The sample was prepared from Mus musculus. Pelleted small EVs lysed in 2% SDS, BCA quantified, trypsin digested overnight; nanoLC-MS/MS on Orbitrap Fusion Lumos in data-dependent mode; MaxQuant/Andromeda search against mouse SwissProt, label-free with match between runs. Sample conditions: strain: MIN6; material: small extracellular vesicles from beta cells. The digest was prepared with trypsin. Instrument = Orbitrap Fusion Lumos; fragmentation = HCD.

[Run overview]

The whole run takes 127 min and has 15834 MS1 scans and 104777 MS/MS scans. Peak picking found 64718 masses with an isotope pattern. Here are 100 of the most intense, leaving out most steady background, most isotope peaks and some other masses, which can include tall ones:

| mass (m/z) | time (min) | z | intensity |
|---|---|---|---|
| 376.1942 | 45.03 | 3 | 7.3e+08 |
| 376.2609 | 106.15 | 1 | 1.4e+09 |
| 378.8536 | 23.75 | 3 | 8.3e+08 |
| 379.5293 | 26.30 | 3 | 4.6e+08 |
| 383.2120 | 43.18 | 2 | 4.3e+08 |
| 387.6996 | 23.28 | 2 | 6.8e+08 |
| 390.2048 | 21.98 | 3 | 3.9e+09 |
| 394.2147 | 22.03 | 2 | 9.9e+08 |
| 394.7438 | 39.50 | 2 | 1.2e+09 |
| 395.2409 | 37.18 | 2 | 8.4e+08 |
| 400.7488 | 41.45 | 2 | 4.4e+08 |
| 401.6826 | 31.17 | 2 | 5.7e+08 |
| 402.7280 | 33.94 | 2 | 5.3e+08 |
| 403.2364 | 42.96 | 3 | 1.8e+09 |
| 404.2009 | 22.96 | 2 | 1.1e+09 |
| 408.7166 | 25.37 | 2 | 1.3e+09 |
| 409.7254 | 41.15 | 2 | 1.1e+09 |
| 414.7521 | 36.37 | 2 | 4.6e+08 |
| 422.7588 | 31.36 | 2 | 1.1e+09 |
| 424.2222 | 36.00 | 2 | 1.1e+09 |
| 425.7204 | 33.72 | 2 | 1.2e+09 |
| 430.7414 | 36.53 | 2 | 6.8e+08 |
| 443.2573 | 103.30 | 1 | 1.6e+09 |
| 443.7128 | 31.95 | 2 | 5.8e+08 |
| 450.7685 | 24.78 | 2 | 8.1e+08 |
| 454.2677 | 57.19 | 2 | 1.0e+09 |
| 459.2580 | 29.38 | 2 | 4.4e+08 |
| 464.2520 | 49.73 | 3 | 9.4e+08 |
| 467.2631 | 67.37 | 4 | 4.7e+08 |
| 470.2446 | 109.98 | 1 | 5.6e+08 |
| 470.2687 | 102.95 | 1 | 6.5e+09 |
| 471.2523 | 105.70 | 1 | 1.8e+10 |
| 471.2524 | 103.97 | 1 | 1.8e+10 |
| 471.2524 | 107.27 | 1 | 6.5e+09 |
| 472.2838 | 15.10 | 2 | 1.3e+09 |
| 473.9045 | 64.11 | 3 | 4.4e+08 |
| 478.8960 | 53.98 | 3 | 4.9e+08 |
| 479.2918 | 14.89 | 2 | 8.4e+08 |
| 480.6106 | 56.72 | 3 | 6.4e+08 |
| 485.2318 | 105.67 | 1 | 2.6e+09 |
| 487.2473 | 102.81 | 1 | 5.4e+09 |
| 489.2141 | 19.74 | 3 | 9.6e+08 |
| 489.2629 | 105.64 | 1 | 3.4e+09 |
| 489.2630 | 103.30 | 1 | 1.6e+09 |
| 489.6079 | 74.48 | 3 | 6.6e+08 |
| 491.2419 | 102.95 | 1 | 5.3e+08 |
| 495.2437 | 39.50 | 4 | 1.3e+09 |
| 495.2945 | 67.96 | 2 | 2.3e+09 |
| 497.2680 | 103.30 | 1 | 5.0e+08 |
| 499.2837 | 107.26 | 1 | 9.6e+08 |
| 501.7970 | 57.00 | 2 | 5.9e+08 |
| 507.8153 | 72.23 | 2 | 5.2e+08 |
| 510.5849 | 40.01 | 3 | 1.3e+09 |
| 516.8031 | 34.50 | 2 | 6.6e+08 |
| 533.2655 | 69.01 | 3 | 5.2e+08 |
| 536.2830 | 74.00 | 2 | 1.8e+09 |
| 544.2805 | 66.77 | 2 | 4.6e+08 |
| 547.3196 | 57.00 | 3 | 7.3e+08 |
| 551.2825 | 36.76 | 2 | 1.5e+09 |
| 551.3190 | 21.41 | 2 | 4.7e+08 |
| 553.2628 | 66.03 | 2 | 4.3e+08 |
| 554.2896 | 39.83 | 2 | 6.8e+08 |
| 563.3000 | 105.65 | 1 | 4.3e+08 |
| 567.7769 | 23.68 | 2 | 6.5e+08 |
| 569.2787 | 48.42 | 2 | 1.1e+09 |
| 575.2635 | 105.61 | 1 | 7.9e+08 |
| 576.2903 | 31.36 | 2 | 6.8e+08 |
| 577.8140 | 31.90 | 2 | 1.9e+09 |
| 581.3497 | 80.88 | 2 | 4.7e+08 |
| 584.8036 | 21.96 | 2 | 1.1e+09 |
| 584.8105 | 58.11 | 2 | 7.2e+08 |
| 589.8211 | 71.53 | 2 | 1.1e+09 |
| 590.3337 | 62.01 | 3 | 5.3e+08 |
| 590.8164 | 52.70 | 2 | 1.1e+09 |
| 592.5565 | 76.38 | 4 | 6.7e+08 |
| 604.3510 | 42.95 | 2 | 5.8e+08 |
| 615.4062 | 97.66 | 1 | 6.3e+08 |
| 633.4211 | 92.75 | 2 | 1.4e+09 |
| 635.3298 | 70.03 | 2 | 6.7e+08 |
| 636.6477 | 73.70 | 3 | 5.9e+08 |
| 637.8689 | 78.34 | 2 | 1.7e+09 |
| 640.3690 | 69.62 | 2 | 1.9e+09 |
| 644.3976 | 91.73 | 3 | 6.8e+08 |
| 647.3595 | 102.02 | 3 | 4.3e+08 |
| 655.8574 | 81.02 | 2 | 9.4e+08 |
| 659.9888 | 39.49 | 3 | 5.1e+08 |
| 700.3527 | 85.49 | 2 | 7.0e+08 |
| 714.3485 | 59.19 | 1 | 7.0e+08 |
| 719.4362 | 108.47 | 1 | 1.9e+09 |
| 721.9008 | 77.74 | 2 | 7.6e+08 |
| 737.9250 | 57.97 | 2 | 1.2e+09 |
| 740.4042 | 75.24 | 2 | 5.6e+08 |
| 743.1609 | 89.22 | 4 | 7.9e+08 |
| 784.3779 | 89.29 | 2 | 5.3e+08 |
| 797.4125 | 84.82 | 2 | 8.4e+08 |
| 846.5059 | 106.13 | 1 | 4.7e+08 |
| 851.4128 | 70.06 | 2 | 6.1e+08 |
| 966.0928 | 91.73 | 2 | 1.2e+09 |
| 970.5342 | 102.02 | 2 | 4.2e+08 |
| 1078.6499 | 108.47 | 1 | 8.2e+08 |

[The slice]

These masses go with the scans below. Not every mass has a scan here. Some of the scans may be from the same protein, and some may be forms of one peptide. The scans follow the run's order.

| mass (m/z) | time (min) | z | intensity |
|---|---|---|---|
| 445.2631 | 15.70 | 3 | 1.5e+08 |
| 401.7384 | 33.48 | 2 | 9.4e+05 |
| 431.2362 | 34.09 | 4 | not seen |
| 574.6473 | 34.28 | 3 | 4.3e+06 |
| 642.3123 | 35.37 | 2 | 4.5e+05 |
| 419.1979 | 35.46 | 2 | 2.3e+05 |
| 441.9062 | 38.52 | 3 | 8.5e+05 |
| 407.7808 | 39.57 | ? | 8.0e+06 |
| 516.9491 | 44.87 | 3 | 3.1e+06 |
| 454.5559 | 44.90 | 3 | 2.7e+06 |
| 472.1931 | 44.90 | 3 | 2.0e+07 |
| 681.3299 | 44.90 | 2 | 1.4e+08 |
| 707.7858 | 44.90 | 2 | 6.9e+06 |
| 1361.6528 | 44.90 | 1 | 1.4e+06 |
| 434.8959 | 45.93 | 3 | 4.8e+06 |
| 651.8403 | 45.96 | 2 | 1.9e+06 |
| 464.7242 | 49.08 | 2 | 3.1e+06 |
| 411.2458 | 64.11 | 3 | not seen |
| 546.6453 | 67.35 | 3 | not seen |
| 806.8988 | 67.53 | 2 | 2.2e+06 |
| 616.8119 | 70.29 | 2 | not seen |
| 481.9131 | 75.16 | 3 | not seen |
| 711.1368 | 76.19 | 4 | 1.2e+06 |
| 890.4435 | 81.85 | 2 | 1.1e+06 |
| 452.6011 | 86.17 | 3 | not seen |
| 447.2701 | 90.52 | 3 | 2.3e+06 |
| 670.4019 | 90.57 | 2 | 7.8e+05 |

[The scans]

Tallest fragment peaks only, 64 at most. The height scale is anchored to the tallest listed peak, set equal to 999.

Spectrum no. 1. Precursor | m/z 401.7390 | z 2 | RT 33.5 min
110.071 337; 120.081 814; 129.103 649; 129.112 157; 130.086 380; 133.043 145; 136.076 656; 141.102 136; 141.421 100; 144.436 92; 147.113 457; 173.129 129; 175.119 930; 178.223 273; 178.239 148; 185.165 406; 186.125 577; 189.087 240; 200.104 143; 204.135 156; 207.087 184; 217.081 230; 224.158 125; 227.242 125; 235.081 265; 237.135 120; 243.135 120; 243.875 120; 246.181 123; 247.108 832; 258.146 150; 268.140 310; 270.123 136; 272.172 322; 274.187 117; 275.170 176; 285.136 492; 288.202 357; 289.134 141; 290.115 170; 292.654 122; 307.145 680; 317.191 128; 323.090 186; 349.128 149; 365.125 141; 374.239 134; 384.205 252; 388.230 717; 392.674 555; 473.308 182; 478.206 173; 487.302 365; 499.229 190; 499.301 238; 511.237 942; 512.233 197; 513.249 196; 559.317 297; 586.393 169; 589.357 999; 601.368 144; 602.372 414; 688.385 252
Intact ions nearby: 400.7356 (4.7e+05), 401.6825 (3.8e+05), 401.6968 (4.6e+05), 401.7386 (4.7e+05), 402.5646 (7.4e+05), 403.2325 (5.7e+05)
Annotated peaks:
mz,ion
147.11,y1 +K
204.14,y2 +G
275.17,y3 +A
374.24,y4 +V
473.31,y5 +V
586.39,y6 +L
217.08,b2 +SE
129.10,y1-18
130.09,y1-17
186.13,y2-18
258.15,y3-17
189.09,a2
What it could be:
1. SELVVAGK [0.45]
2. SEIVVAGK [0.45]

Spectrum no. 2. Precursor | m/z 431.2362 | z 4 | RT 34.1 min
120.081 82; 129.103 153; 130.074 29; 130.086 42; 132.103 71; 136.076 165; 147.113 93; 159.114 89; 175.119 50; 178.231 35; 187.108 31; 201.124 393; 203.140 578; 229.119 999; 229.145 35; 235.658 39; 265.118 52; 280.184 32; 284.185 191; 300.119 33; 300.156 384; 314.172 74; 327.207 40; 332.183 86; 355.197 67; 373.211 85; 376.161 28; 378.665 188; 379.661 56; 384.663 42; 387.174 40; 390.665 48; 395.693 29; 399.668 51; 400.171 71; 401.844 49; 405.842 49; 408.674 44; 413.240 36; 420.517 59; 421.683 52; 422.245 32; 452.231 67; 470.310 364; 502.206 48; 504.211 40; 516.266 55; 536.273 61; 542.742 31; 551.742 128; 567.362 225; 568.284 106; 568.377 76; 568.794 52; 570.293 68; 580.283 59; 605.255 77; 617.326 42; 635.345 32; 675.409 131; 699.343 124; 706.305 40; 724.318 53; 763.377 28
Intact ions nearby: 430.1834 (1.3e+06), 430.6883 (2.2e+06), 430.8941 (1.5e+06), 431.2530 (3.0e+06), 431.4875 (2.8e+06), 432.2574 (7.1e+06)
Annotated peaks:
mz,ion
147.11,y1 +K
373.21,y3 +PE
187.11,y3^2+
536.27,y4 +Y
129.10,y1-18
130.09,y1-17
355.20,y3-18
452.23,y7-17^2+
516.27,y8-17^2+
130.07,b2-17^2+
120.08,Imm-F
136.08,Imm-Y
What it could be:
1. FKPTLSQQQKYPEK [0.90]

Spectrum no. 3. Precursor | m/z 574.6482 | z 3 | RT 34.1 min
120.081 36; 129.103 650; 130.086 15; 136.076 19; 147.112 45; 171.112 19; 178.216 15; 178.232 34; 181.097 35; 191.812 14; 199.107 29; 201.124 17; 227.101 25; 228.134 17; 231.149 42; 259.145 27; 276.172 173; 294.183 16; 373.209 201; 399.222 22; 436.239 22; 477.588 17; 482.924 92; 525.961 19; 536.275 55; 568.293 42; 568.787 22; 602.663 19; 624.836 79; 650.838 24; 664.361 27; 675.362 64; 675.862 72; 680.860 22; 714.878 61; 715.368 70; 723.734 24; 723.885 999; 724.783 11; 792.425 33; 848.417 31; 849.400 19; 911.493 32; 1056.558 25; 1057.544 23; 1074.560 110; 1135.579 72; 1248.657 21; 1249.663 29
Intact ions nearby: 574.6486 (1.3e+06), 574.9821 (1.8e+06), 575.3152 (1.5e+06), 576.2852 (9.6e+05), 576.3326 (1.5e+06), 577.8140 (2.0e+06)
Same neutral mass as scan 2, at another charge and at about the same time. Shared peaks include scan 2's y1, y3 and y4.
Annotated peaks:
mz,ion
147.11,y1 +K
373.21,y3 +PE
536.28,y4 +Y
664.36,y5 +K
792.43,y6 +Q
1135.58,y9 +SQQ
568.29,y9^2+
1248.66,y10 +L
624.84,y10^2+
482.92,y12^3+ +PT
276.17,b2 +FK
294.18,b5^2+ +PTL
675.36,b11^2+
723.89,b12^2+ +P
129.10,y1-18
130.09,y1-17
259.15,b2-17
714.88,b12-18^2+
715.37,b12-17^2+
171.11,int(PT-28)
181.10,int(PT-18)
199.11,int(PT)
201.12,int(LS)
227.10,int(PE)
399.22,int(PTLS)
120.08,Imm-F
136.08,Imm-Y
675.86,b11^2+ isotope
1249.66,y10 isotope
What it could be:
1. FKPTLSQQQKYPEK [0.99]

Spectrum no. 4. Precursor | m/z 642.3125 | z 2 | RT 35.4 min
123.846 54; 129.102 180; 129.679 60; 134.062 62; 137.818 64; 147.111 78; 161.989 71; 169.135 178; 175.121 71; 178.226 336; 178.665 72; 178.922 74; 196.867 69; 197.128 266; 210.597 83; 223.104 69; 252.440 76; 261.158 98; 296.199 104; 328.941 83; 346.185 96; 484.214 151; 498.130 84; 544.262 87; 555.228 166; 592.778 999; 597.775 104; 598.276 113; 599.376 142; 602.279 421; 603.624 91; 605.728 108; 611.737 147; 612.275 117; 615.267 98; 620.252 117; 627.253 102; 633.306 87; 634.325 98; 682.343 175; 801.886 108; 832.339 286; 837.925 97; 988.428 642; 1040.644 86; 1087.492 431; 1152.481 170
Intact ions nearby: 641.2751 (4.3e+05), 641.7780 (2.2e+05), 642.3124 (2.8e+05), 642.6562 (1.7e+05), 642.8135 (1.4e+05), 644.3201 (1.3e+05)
Annotated peaks:
mz,ion
147.11,y1 +K
261.16,y3 +GG
602.28,y6 +PED
832.34,y8 +DD
988.43,y10 +GV
1087.49,y11 +V
592.78,y12^2+ +P
197.13,b2 +VP
296.20,b3 +V
682.34,b7
129.10,y1-18
169.14,a2
633.31,precursor-18^2+
What it could be:
1. VPVGVDDPEDGGK [0.99]

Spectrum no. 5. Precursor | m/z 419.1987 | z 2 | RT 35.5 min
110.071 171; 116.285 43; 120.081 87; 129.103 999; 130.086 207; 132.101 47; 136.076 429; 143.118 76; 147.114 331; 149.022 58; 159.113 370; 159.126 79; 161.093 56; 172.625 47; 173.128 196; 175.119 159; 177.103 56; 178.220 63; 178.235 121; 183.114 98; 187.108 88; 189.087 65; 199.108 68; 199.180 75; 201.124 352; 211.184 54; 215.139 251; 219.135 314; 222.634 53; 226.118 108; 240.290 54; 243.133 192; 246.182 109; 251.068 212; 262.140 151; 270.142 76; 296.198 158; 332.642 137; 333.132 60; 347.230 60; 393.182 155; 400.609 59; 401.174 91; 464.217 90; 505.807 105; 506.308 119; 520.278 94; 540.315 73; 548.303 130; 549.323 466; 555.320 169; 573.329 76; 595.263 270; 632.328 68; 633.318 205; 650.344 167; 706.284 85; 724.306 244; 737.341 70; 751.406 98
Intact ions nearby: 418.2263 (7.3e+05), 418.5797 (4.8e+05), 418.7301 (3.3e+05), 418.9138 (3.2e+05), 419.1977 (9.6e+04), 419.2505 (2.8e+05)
Annotated peaks:
mz,ion
147.11,y1 +K
262.14,y2 +D
393.18,y3 +M
464.22,y4 +A
595.26,y5 +M
724.31,y6 +E
243.13,b2 +IE
129.10,y1-18
130.09,y1-17
706.28,y6-18
215.14,a2
What it could be:
1. IEMAMDK [0.99]

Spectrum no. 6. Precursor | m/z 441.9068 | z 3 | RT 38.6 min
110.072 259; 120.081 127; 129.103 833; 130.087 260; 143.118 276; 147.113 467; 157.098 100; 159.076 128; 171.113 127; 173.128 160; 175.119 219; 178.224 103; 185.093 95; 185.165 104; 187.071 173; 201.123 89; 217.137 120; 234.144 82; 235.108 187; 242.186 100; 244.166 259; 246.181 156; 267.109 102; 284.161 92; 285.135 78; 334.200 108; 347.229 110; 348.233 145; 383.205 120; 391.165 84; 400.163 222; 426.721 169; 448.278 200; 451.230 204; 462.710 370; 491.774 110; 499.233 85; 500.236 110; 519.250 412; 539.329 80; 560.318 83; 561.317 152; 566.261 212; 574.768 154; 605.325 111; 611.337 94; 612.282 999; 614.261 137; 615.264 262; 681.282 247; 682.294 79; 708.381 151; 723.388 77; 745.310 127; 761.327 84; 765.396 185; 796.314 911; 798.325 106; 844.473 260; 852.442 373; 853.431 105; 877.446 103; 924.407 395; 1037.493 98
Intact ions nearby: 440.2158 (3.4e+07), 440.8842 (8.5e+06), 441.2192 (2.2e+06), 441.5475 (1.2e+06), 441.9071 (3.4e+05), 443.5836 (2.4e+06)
Annotated peaks:
mz,ion
175.12,y1 +R
611.34,y5
708.38,y6 +P
765.40,y7 +G
383.21,y7^2+
852.44,y8 +S
426.72,y8^2+
171.11,b2 +AV
143.12,a2
244.17,a3
110.07,Imm-H
What it could be:
1. AVTSISGPGEHLR [0.99]

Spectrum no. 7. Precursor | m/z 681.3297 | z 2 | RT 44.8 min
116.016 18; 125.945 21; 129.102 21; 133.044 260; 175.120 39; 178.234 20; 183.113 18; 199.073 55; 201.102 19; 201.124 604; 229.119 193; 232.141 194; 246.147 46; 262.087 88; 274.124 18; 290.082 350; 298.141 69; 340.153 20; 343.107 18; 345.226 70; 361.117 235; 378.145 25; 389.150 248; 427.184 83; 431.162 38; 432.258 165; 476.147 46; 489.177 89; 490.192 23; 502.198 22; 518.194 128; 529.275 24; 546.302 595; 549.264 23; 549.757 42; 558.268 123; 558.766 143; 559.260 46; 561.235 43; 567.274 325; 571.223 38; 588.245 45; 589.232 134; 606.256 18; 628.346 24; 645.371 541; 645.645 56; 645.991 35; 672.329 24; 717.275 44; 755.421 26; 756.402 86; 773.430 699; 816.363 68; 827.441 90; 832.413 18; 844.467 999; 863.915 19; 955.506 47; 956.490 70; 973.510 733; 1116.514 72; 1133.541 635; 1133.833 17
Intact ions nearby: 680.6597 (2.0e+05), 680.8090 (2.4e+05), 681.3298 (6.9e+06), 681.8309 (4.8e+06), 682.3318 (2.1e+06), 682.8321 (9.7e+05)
Annotated peaks:
mz,ion
175.12,y1 +R
232.14,y2 +G
345.23,y3 +L
432.26,y4 +S
546.30,y5 +N
645.37,y6 +V
773.43,y7 +Q
844.47,y8 +A
973.51,y9 +E
1133.54,y10 +C(cam)
567.27,y10^2+
229.12,b2 +DI
389.15,b3 +C(cam)
518.19,b4 +E
589.23,b5 +A
816.36,b7 +QV
529.28,y5-17
628.35,y6-17
755.42,y7-18
756.40,y7-17
827.44,y8-17
955.51,y9-18
956.49,y9-17
1116.51,y10-17
558.27,y10-18^2+
558.77,y10-17^2+
571.22,b5-18
201.12,a2
561.24,a5
672.33,precursor-18^2+
262.09,int(C(cam)E-28)
274.12,int(IC(cam))
290.08,int(C(cam)E)
343.11,int(C(cam)EA-18)
361.12,int(C(cam)EA)
489.18,int(C(cam)EAQ)
133.04,Imm-C(cam)
What it could be:
1. DIC(cam)EAQVNSLGR [0.99]

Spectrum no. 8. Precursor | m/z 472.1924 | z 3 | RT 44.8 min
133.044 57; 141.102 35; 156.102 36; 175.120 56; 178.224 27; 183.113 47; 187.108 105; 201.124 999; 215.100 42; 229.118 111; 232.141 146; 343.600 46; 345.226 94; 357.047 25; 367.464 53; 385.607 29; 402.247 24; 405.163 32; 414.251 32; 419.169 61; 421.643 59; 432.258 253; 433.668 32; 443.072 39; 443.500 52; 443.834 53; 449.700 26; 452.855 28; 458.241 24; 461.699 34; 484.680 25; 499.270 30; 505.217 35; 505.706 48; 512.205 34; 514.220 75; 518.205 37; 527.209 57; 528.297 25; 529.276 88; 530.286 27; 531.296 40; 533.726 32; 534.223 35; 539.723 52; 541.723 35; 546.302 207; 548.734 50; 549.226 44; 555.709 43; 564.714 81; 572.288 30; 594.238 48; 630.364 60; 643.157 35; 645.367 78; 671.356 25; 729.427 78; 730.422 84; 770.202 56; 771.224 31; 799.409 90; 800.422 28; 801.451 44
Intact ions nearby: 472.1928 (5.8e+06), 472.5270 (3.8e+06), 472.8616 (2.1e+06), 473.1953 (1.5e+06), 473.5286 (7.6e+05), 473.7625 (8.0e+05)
Compared with scan 7, this peptide measures about 52.91 Da heavier. The peaks in common include scan 7's b2, y1, y2, y3, y4, y5 and y6.
Annotated peaks:
mz,ion
175.12,y1 +R
232.14,y2 +G
345.23,y3 +L
432.26,y4 +S
546.30,y5 +N
645.37,y6 +V
229.12,b2 +DI
770.20,b6
414.25,y4-18
529.28,y5-17
201.12,a2
133.04,Imm-C(cam)
What it could be:
1. DIC(cam)EAQVNSLGR with an iron(III) ion in place of three protons (+52.911 Da) (unlocalised) [0.90]

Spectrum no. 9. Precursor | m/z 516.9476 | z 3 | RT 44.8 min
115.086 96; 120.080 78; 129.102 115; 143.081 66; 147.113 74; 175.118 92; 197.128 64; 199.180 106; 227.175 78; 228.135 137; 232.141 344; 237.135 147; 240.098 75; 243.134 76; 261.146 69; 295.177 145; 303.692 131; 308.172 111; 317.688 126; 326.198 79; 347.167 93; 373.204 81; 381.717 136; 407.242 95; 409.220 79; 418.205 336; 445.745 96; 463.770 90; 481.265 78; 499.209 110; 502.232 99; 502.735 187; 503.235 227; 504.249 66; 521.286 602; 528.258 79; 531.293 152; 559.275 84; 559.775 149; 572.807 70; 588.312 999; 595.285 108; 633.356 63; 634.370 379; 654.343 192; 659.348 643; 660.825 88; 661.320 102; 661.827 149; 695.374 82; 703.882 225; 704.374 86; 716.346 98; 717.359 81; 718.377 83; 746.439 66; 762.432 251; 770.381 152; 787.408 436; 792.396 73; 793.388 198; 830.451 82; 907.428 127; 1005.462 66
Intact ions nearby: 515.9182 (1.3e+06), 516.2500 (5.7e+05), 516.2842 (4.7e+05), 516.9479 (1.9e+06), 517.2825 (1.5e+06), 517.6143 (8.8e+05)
Annotated peaks:
mz,ion
175.12,y1 +R
232.14,y2 +G
347.17,y3 +D
418.21,y4 +A
531.29,y5 +L
588.31,y6 +G
659.35,y7 +A
787.41,y8 +Q
237.14,b2 +VH
308.17,b3 +A
407.24,b4 +V
521.29,b5 +N
261.15,b5^2+
634.37,b6 +L
317.69,b6^2+
762.43,b7 +Q
381.72,b7^2+
445.75,b8^2+ +Q
481.27,b9^2+ +A
770.38,y8-17
373.20,b7-17^2+
228.14,int(NL)
What it could be:
1. VHAVNLQQAGLADGR [0.99]

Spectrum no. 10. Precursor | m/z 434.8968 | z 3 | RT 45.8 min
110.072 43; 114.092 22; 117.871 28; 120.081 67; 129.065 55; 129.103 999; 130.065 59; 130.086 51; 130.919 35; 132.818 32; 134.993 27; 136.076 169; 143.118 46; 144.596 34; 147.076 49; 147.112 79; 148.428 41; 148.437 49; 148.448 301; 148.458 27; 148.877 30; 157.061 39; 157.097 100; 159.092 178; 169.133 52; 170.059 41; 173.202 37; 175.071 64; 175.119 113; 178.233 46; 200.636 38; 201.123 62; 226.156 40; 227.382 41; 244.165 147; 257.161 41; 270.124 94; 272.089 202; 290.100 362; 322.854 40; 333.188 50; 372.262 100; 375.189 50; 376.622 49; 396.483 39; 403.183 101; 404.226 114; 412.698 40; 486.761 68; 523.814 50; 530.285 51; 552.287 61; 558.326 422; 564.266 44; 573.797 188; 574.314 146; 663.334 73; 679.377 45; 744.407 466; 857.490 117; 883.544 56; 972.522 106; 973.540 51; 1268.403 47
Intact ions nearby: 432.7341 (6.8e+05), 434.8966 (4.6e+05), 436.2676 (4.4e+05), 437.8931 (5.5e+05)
Annotated peaks:
mz,ion
147.11,y1 +K
244.17,y2 +P
372.26,y3 +K
558.33,y5 +GE
744.41,y6 +W
857.49,y7 +L
972.52,y8 +D
486.76,y8^2+
530.29,y9^2+ +S
573.80,y10^2+ +S
157.10,b2 +GV
130.09,y1-17
226.16,y2-18
129.10,a2
147.08,int(SS-28)
157.06,int(SS-18)
175.07,int(SS)
272.09,int(SSD-18)
290.10,int(SSD)
403.18,int(SSDL)
159.09,Imm-W
What it could be:
1. GVSSDLWGEKPK [0.99]

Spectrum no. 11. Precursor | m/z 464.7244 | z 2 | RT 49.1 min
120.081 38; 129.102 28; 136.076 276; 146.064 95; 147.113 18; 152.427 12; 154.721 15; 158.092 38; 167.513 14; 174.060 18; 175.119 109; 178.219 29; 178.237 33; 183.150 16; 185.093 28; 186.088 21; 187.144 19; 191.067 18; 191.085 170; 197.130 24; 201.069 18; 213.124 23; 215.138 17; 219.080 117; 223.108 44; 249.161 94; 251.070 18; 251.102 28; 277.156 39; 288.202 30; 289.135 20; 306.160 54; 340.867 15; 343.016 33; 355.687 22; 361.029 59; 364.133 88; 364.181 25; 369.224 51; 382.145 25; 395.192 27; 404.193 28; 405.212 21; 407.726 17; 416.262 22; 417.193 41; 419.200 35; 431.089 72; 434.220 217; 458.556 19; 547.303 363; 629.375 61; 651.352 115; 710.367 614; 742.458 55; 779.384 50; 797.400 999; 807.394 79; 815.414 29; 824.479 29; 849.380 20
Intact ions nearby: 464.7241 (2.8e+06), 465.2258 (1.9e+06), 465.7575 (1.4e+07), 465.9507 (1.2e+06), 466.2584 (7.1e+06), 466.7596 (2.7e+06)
Annotated peaks:
mz,ion
175.12,y1 +R
306.16,y2 +M
434.22,y3 +Q
547.30,y4 +L
710.37,y5 +Y
355.69,y5^2+
797.40,y6 +S
219.08,b2 +MS
382.15,b3 +Y
158.09,y1-17
289.14,y2-17
417.19,y3-17
779.38,y6-18
201.07,b2-18
364.13,b3-18
191.09,a2
223.11,int(SY-28)
249.16,int(YL-28)
251.10,int(SY)
277.16,int(YL)
405.21,int(YLQ)
136.08,Imm-Y
What it could be:
1. MSYLQMR [0.99]

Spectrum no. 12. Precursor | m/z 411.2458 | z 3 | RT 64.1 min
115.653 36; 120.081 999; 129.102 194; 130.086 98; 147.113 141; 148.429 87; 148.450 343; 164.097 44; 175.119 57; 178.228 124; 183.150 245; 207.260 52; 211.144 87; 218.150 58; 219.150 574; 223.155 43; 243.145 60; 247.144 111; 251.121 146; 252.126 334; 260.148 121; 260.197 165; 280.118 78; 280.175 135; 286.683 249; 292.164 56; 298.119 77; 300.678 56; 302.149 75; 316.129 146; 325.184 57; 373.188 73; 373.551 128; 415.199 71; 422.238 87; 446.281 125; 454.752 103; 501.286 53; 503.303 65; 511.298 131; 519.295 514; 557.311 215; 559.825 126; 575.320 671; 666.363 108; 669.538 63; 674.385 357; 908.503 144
Annotated peaks:
mz,ion
147.11,y1 +K
218.15,y2 +A
422.24,y4 +GF
519.30,y5 +P
260.15,y5^2+
666.36,y6 +F
908.50,y8 +NK
454.75,y8^2+
511.30,y9^2+ +L
559.83,y10^2+ +P
373.55,y10^3+
211.14,b2 +LP
129.10,y1-18
130.09,y1-17
183.15,a2
302.15,int(FPG)
373.19,int(PGFA)
120.08,Imm-F
What it could be:
1. LPLNKFPGFAK [0.99]

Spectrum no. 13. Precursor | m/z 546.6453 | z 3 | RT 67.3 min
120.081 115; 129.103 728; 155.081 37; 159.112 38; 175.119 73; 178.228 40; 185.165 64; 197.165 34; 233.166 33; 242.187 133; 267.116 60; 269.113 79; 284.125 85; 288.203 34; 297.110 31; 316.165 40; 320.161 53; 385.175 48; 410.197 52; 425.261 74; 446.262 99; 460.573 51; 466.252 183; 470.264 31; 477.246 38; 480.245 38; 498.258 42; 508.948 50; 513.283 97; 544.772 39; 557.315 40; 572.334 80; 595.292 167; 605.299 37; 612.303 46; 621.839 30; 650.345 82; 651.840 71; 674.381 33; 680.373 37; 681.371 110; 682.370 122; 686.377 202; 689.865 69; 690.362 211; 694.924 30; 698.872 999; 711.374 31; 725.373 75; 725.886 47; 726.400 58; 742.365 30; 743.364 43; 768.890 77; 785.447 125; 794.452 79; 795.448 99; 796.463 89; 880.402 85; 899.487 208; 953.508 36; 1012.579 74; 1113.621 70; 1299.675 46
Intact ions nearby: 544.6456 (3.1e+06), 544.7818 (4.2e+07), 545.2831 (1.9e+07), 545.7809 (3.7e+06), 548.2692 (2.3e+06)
Annotated peaks:
mz,ion
175.12,y1 +R
288.20,y2 +L
425.26,y3 +H
572.33,y4 +F
686.38,y5 +N
785.45,y6 +V
899.49,y7 +N
1012.58,y8 +L
1113.62,y9 +T
557.32,y9^2+
621.84,y10^2+ +E
1299.68,y11 +G
650.35,y11^2+
698.87,y12^2+ +P
466.25,y12^3+
508.95,y13^3+ +K
242.19,b2 +LK
689.87,y12-18^2+
690.36,y12-17^2+
155.08,int(PG)
284.13,int(PGE)
385.18,int(PGET)
498.26,int(PGETL)
612.30,int(PGETLN)
120.08,Imm-F
What it could be:
1. LKPGETLNVNFHLR [0.99]

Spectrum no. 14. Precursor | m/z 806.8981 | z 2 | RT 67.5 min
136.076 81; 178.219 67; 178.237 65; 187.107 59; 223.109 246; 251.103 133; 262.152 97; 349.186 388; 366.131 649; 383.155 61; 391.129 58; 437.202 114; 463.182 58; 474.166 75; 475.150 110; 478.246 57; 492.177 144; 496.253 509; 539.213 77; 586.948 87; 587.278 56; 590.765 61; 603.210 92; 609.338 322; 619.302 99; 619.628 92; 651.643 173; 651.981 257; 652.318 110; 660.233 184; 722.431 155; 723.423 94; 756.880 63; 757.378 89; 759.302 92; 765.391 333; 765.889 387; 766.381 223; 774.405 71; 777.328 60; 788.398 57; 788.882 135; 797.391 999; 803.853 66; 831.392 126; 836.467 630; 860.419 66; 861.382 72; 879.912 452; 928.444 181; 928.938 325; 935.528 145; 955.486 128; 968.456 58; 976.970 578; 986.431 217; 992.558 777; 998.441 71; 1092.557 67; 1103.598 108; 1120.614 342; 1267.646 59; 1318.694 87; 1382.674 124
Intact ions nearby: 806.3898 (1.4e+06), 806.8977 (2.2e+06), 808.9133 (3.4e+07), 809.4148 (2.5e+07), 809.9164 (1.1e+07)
Annotated peaks: no assignments
What it could be: none found
Part of the spectrum fits: QTDM(ox)QGVNLLFSSR [z=2] - y2 262.15, y3 349.19, b4 492.18, y4 496.25, y5 609.34, y7 836.47, y8 935.53, y9 992.56, y10 1120.61, y11 1267.65, y12 1382.67

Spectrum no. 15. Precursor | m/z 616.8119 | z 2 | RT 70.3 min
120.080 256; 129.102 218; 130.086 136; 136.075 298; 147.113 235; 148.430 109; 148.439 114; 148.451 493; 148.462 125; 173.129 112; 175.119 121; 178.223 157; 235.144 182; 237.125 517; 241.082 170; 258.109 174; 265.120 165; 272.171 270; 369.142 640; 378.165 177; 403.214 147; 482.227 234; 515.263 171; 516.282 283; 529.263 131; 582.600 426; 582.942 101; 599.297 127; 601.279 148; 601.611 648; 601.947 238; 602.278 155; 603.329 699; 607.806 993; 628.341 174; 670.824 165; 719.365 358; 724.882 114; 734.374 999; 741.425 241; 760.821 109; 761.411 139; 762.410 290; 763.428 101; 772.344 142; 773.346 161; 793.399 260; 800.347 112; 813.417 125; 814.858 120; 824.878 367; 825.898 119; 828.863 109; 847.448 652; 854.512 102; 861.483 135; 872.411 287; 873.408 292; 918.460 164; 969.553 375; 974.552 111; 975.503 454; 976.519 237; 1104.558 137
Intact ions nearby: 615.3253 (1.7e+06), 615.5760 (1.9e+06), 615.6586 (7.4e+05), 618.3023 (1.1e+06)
Annotated peaks:
mz,ion
175.12,y1 +R
272.17,y2 +P
403.21,y3 +M
603.33,y5 +SL
734.37,y6 +M
847.45,y7 +L
975.50,y8 +Q
1104.56,y9 +E
258.11,b2 +QE
241.08,b2-17
369.14,b3-17
482.23,b4-17
607.81,precursor-18^2+
What it could be:
1. QEQLMSLMPR [0.99]

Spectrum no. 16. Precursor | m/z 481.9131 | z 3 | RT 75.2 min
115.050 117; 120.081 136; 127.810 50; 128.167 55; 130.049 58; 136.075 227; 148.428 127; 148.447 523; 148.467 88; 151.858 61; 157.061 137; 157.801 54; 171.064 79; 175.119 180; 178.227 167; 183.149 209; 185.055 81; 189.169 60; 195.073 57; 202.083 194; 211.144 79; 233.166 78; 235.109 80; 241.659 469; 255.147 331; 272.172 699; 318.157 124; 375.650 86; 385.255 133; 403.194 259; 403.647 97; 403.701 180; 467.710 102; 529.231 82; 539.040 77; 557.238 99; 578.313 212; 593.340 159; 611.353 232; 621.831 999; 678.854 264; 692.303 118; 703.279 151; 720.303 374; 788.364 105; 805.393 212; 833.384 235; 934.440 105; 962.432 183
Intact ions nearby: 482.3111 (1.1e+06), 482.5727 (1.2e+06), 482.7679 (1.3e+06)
Annotated peaks: no assignments
What it could be: not identified

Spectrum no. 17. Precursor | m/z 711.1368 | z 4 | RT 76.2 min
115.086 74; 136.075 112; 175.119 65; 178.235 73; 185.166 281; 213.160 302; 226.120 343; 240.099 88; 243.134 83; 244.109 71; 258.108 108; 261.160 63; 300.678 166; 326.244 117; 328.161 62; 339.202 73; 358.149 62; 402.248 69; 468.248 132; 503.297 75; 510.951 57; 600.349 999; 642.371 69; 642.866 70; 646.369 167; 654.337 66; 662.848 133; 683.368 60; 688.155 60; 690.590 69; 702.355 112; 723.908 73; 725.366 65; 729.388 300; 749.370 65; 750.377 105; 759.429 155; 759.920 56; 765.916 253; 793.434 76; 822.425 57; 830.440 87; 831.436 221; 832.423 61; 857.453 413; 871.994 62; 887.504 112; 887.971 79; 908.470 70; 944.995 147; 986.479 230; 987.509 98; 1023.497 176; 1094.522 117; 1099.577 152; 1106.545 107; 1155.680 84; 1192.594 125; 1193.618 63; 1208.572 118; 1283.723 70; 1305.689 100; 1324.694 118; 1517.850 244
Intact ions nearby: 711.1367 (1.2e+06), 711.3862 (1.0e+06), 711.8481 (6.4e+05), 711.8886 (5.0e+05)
Annotated peaks:
mz,ion
175.12,y1 +R
402.25,y3 +NL
503.30,y4 +T
600.35,y5 +P
300.68,y5^2+
729.39,y6 +E
857.45,y7 +Q
986.48,y8 +E
1099.58,y9 +L
1324.69,y11 +PQ
662.85,y11^2+
213.16,b2 +IV
326.24,b3 +I
1155.68,b10
1283.72,b11 +Q
642.37,b11^2+
723.91,b12^2+ +Y
1517.85,b13 +A
759.43,b13^2+
871.99,b15^2+ +PQ
654.34,y11-17^2+
185.17,a2
226.12,int(PQ)
240.10,int(EQ-18)
243.13,int(EI)
258.11,int(EQ)
261.16,int(IF)
339.20,int(PQL)
468.25,int(PEIQ)
136.08,Imm-Y
What it could be:
1. IVIFQSKPEIQYAPQLEQEPTNLR [0.99]
Likely also present: VNNADDFPNLFR [z=2] - b3 328.16, y5 646.37, y6 793.43, y7 908.47, y8 1023.50, y10 1208.57

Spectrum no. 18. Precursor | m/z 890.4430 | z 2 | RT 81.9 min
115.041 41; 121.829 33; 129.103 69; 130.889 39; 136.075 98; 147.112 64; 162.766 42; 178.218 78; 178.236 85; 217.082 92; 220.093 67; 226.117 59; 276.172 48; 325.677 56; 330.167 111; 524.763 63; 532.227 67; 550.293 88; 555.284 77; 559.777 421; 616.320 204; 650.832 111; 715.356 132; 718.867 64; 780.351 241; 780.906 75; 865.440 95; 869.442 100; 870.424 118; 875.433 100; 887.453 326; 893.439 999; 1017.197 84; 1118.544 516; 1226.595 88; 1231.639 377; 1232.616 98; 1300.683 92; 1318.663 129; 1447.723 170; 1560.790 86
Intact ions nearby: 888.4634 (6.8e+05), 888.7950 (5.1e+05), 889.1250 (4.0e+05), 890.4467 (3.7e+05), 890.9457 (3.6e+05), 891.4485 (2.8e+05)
Annotated peaks: no assignments
What it could be: not identified

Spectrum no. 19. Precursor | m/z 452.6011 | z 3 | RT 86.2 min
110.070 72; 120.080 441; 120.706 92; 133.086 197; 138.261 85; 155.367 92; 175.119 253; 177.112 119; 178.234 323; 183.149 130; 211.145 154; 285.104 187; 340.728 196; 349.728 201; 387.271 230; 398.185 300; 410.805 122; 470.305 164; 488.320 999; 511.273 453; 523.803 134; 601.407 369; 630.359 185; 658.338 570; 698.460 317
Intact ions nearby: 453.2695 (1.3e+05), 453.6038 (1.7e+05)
Annotated peaks:
mz,ion
175.12,y1 +R
387.27,y3 +LV
488.32,y4 +T
601.41,y5 +L
698.46,y6 +P
349.73,y6^2+
285.10,b2 +M(ox)H
398.19,b3 +L
511.27,b4 +L
658.34,b5 +F
470.31,y4-18
340.73,y6-18^2+
183.15,int(PL-28)
211.15,int(PL)
110.07,Imm-H
120.08,Imm-F
What it could be:
1. M(ox)HLLFPLTLVR [0.99]

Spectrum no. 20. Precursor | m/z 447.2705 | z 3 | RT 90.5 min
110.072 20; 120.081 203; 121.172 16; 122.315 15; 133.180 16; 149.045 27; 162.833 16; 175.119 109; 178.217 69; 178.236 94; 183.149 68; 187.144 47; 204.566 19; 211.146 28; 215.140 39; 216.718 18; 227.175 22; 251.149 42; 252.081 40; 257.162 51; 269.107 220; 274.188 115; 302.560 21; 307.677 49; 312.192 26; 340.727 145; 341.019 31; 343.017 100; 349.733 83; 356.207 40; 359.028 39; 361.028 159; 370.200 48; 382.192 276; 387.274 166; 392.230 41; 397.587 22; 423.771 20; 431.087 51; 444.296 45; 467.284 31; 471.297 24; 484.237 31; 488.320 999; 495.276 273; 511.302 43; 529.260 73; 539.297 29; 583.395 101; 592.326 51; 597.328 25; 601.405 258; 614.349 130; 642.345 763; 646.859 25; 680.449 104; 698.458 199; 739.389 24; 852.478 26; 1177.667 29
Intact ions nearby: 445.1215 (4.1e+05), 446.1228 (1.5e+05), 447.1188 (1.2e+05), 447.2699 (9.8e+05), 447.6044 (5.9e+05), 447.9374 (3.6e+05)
Compared with scan 19, this peptide measures about 15.99 Da lighter. The peaks in common include scan 19's y1, y3, y4, y5, y6 and y6^2+. Moved by the same mass: scan 19's b2 to 269.11, b3 to 382.19, b4 to 495.28, b5 to 642.35.
Annotated peaks:
mz,ion
175.12,y1 +R
274.19,y2 +V
387.27,y3 +L
488.32,y4 +T
601.41,y5 +L
698.46,y6 +P
349.73,y6^2+
269.11,b2 +MH
382.19,b3 +L
495.28,b4 +L
642.35,b5 +F
370.20,b6^2+ +P
852.48,b7 +L
257.16,y2-17
471.30,y4-17
583.40,y5-18
680.45,y6-18
340.73,y6-18^2+
467.28,a4
614.35,a5
183.15,int(PL-28)
187.14,int(LT-28)
211.15,int(PL)
215.14,int(LT)
227.18,int(LL)
251.15,int(HL)
312.19,int(PLT)
511.30,int(HLLF)
110.07,Imm-H
120.08,Imm-F
What it could be:
1. MHLLFPLTLVR [0.99]

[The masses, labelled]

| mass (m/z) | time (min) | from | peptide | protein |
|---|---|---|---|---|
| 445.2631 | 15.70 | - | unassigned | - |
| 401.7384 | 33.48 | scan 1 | SELVVAGK (I or L uncertain) | - |
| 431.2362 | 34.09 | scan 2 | FKPTLSQQQKYPEK | - |
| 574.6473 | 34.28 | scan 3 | FKPTLSQQQKYPEK | - |
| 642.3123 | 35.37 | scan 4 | VPVGVDDPEDGGK | Lgmn |
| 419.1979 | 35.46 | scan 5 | IEMAMDK | Lgmn |
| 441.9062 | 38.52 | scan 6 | AVTSISGPGEHLR | Thbs3 |
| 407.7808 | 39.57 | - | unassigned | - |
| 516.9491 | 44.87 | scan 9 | VHAVNLQQAGLADGR | Thbs3 |
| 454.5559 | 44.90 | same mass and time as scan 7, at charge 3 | DIC(cam)EAQVNSLGR | - |
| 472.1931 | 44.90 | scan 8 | DIC(cam)EAQVNSLGR and an iron(III) ion in place of three protons (+52.911 Da), position not fixed by the fragments | - |
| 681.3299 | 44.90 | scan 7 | DIC(cam)EAQVNSLGR | - |
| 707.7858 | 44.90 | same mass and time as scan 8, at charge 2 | DIC(cam)EAQVNSLGR plus an iron(III) ion in place of three protons (+52.911 Da), site not determined | - |
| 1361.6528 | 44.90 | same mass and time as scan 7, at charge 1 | DIC(cam)EAQVNSLGR | - |
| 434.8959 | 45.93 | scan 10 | GVSSDLWGEKPK | - |
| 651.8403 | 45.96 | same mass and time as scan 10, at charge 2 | GVSSDLWGEKPK | - |
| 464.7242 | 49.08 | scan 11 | MSYLQMR | Tmem59 |
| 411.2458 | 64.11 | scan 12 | LPLNKFPGFAK | Snx9 |
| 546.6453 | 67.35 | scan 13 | LKPGETLNVNFHLR | - |
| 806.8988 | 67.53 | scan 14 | unassigned | - |
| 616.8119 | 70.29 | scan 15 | QEQLMSLMPR | Tmem59 |
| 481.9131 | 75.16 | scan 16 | unassigned | - |
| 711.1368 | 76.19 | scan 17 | IVIFQSKPEIQYAPQLEQEPTNLR | Tmem59 |
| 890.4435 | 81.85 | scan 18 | unassigned | - |
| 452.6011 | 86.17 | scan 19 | M(ox)HLLFPLTLVR | Tmem59 |
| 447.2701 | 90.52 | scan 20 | MHLLFPLTLVR | Tmem59 |
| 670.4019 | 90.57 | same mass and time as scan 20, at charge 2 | MHLLFPLTLVR | Tmem59 |

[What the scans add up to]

- Scans 4 and 5: 2 peptides of Legumain (Lgmn, O89017). These scans cover residues 18-30 and 423-429 of its 435 residues.
- Scans 6 and 9: 2 peptides of Thrombospondin-3 (Thbs3, Q05895). These scans cover residues 107-121 and 834-846 of its 956 residues.
- Scans 11, 15, 17, 19 and 20: 4 peptides of Transmembrane protein 59 (Tmem59, Q9QY73). These scans cover residues 128-148, 177-200 and 207-213 of its 323 residues.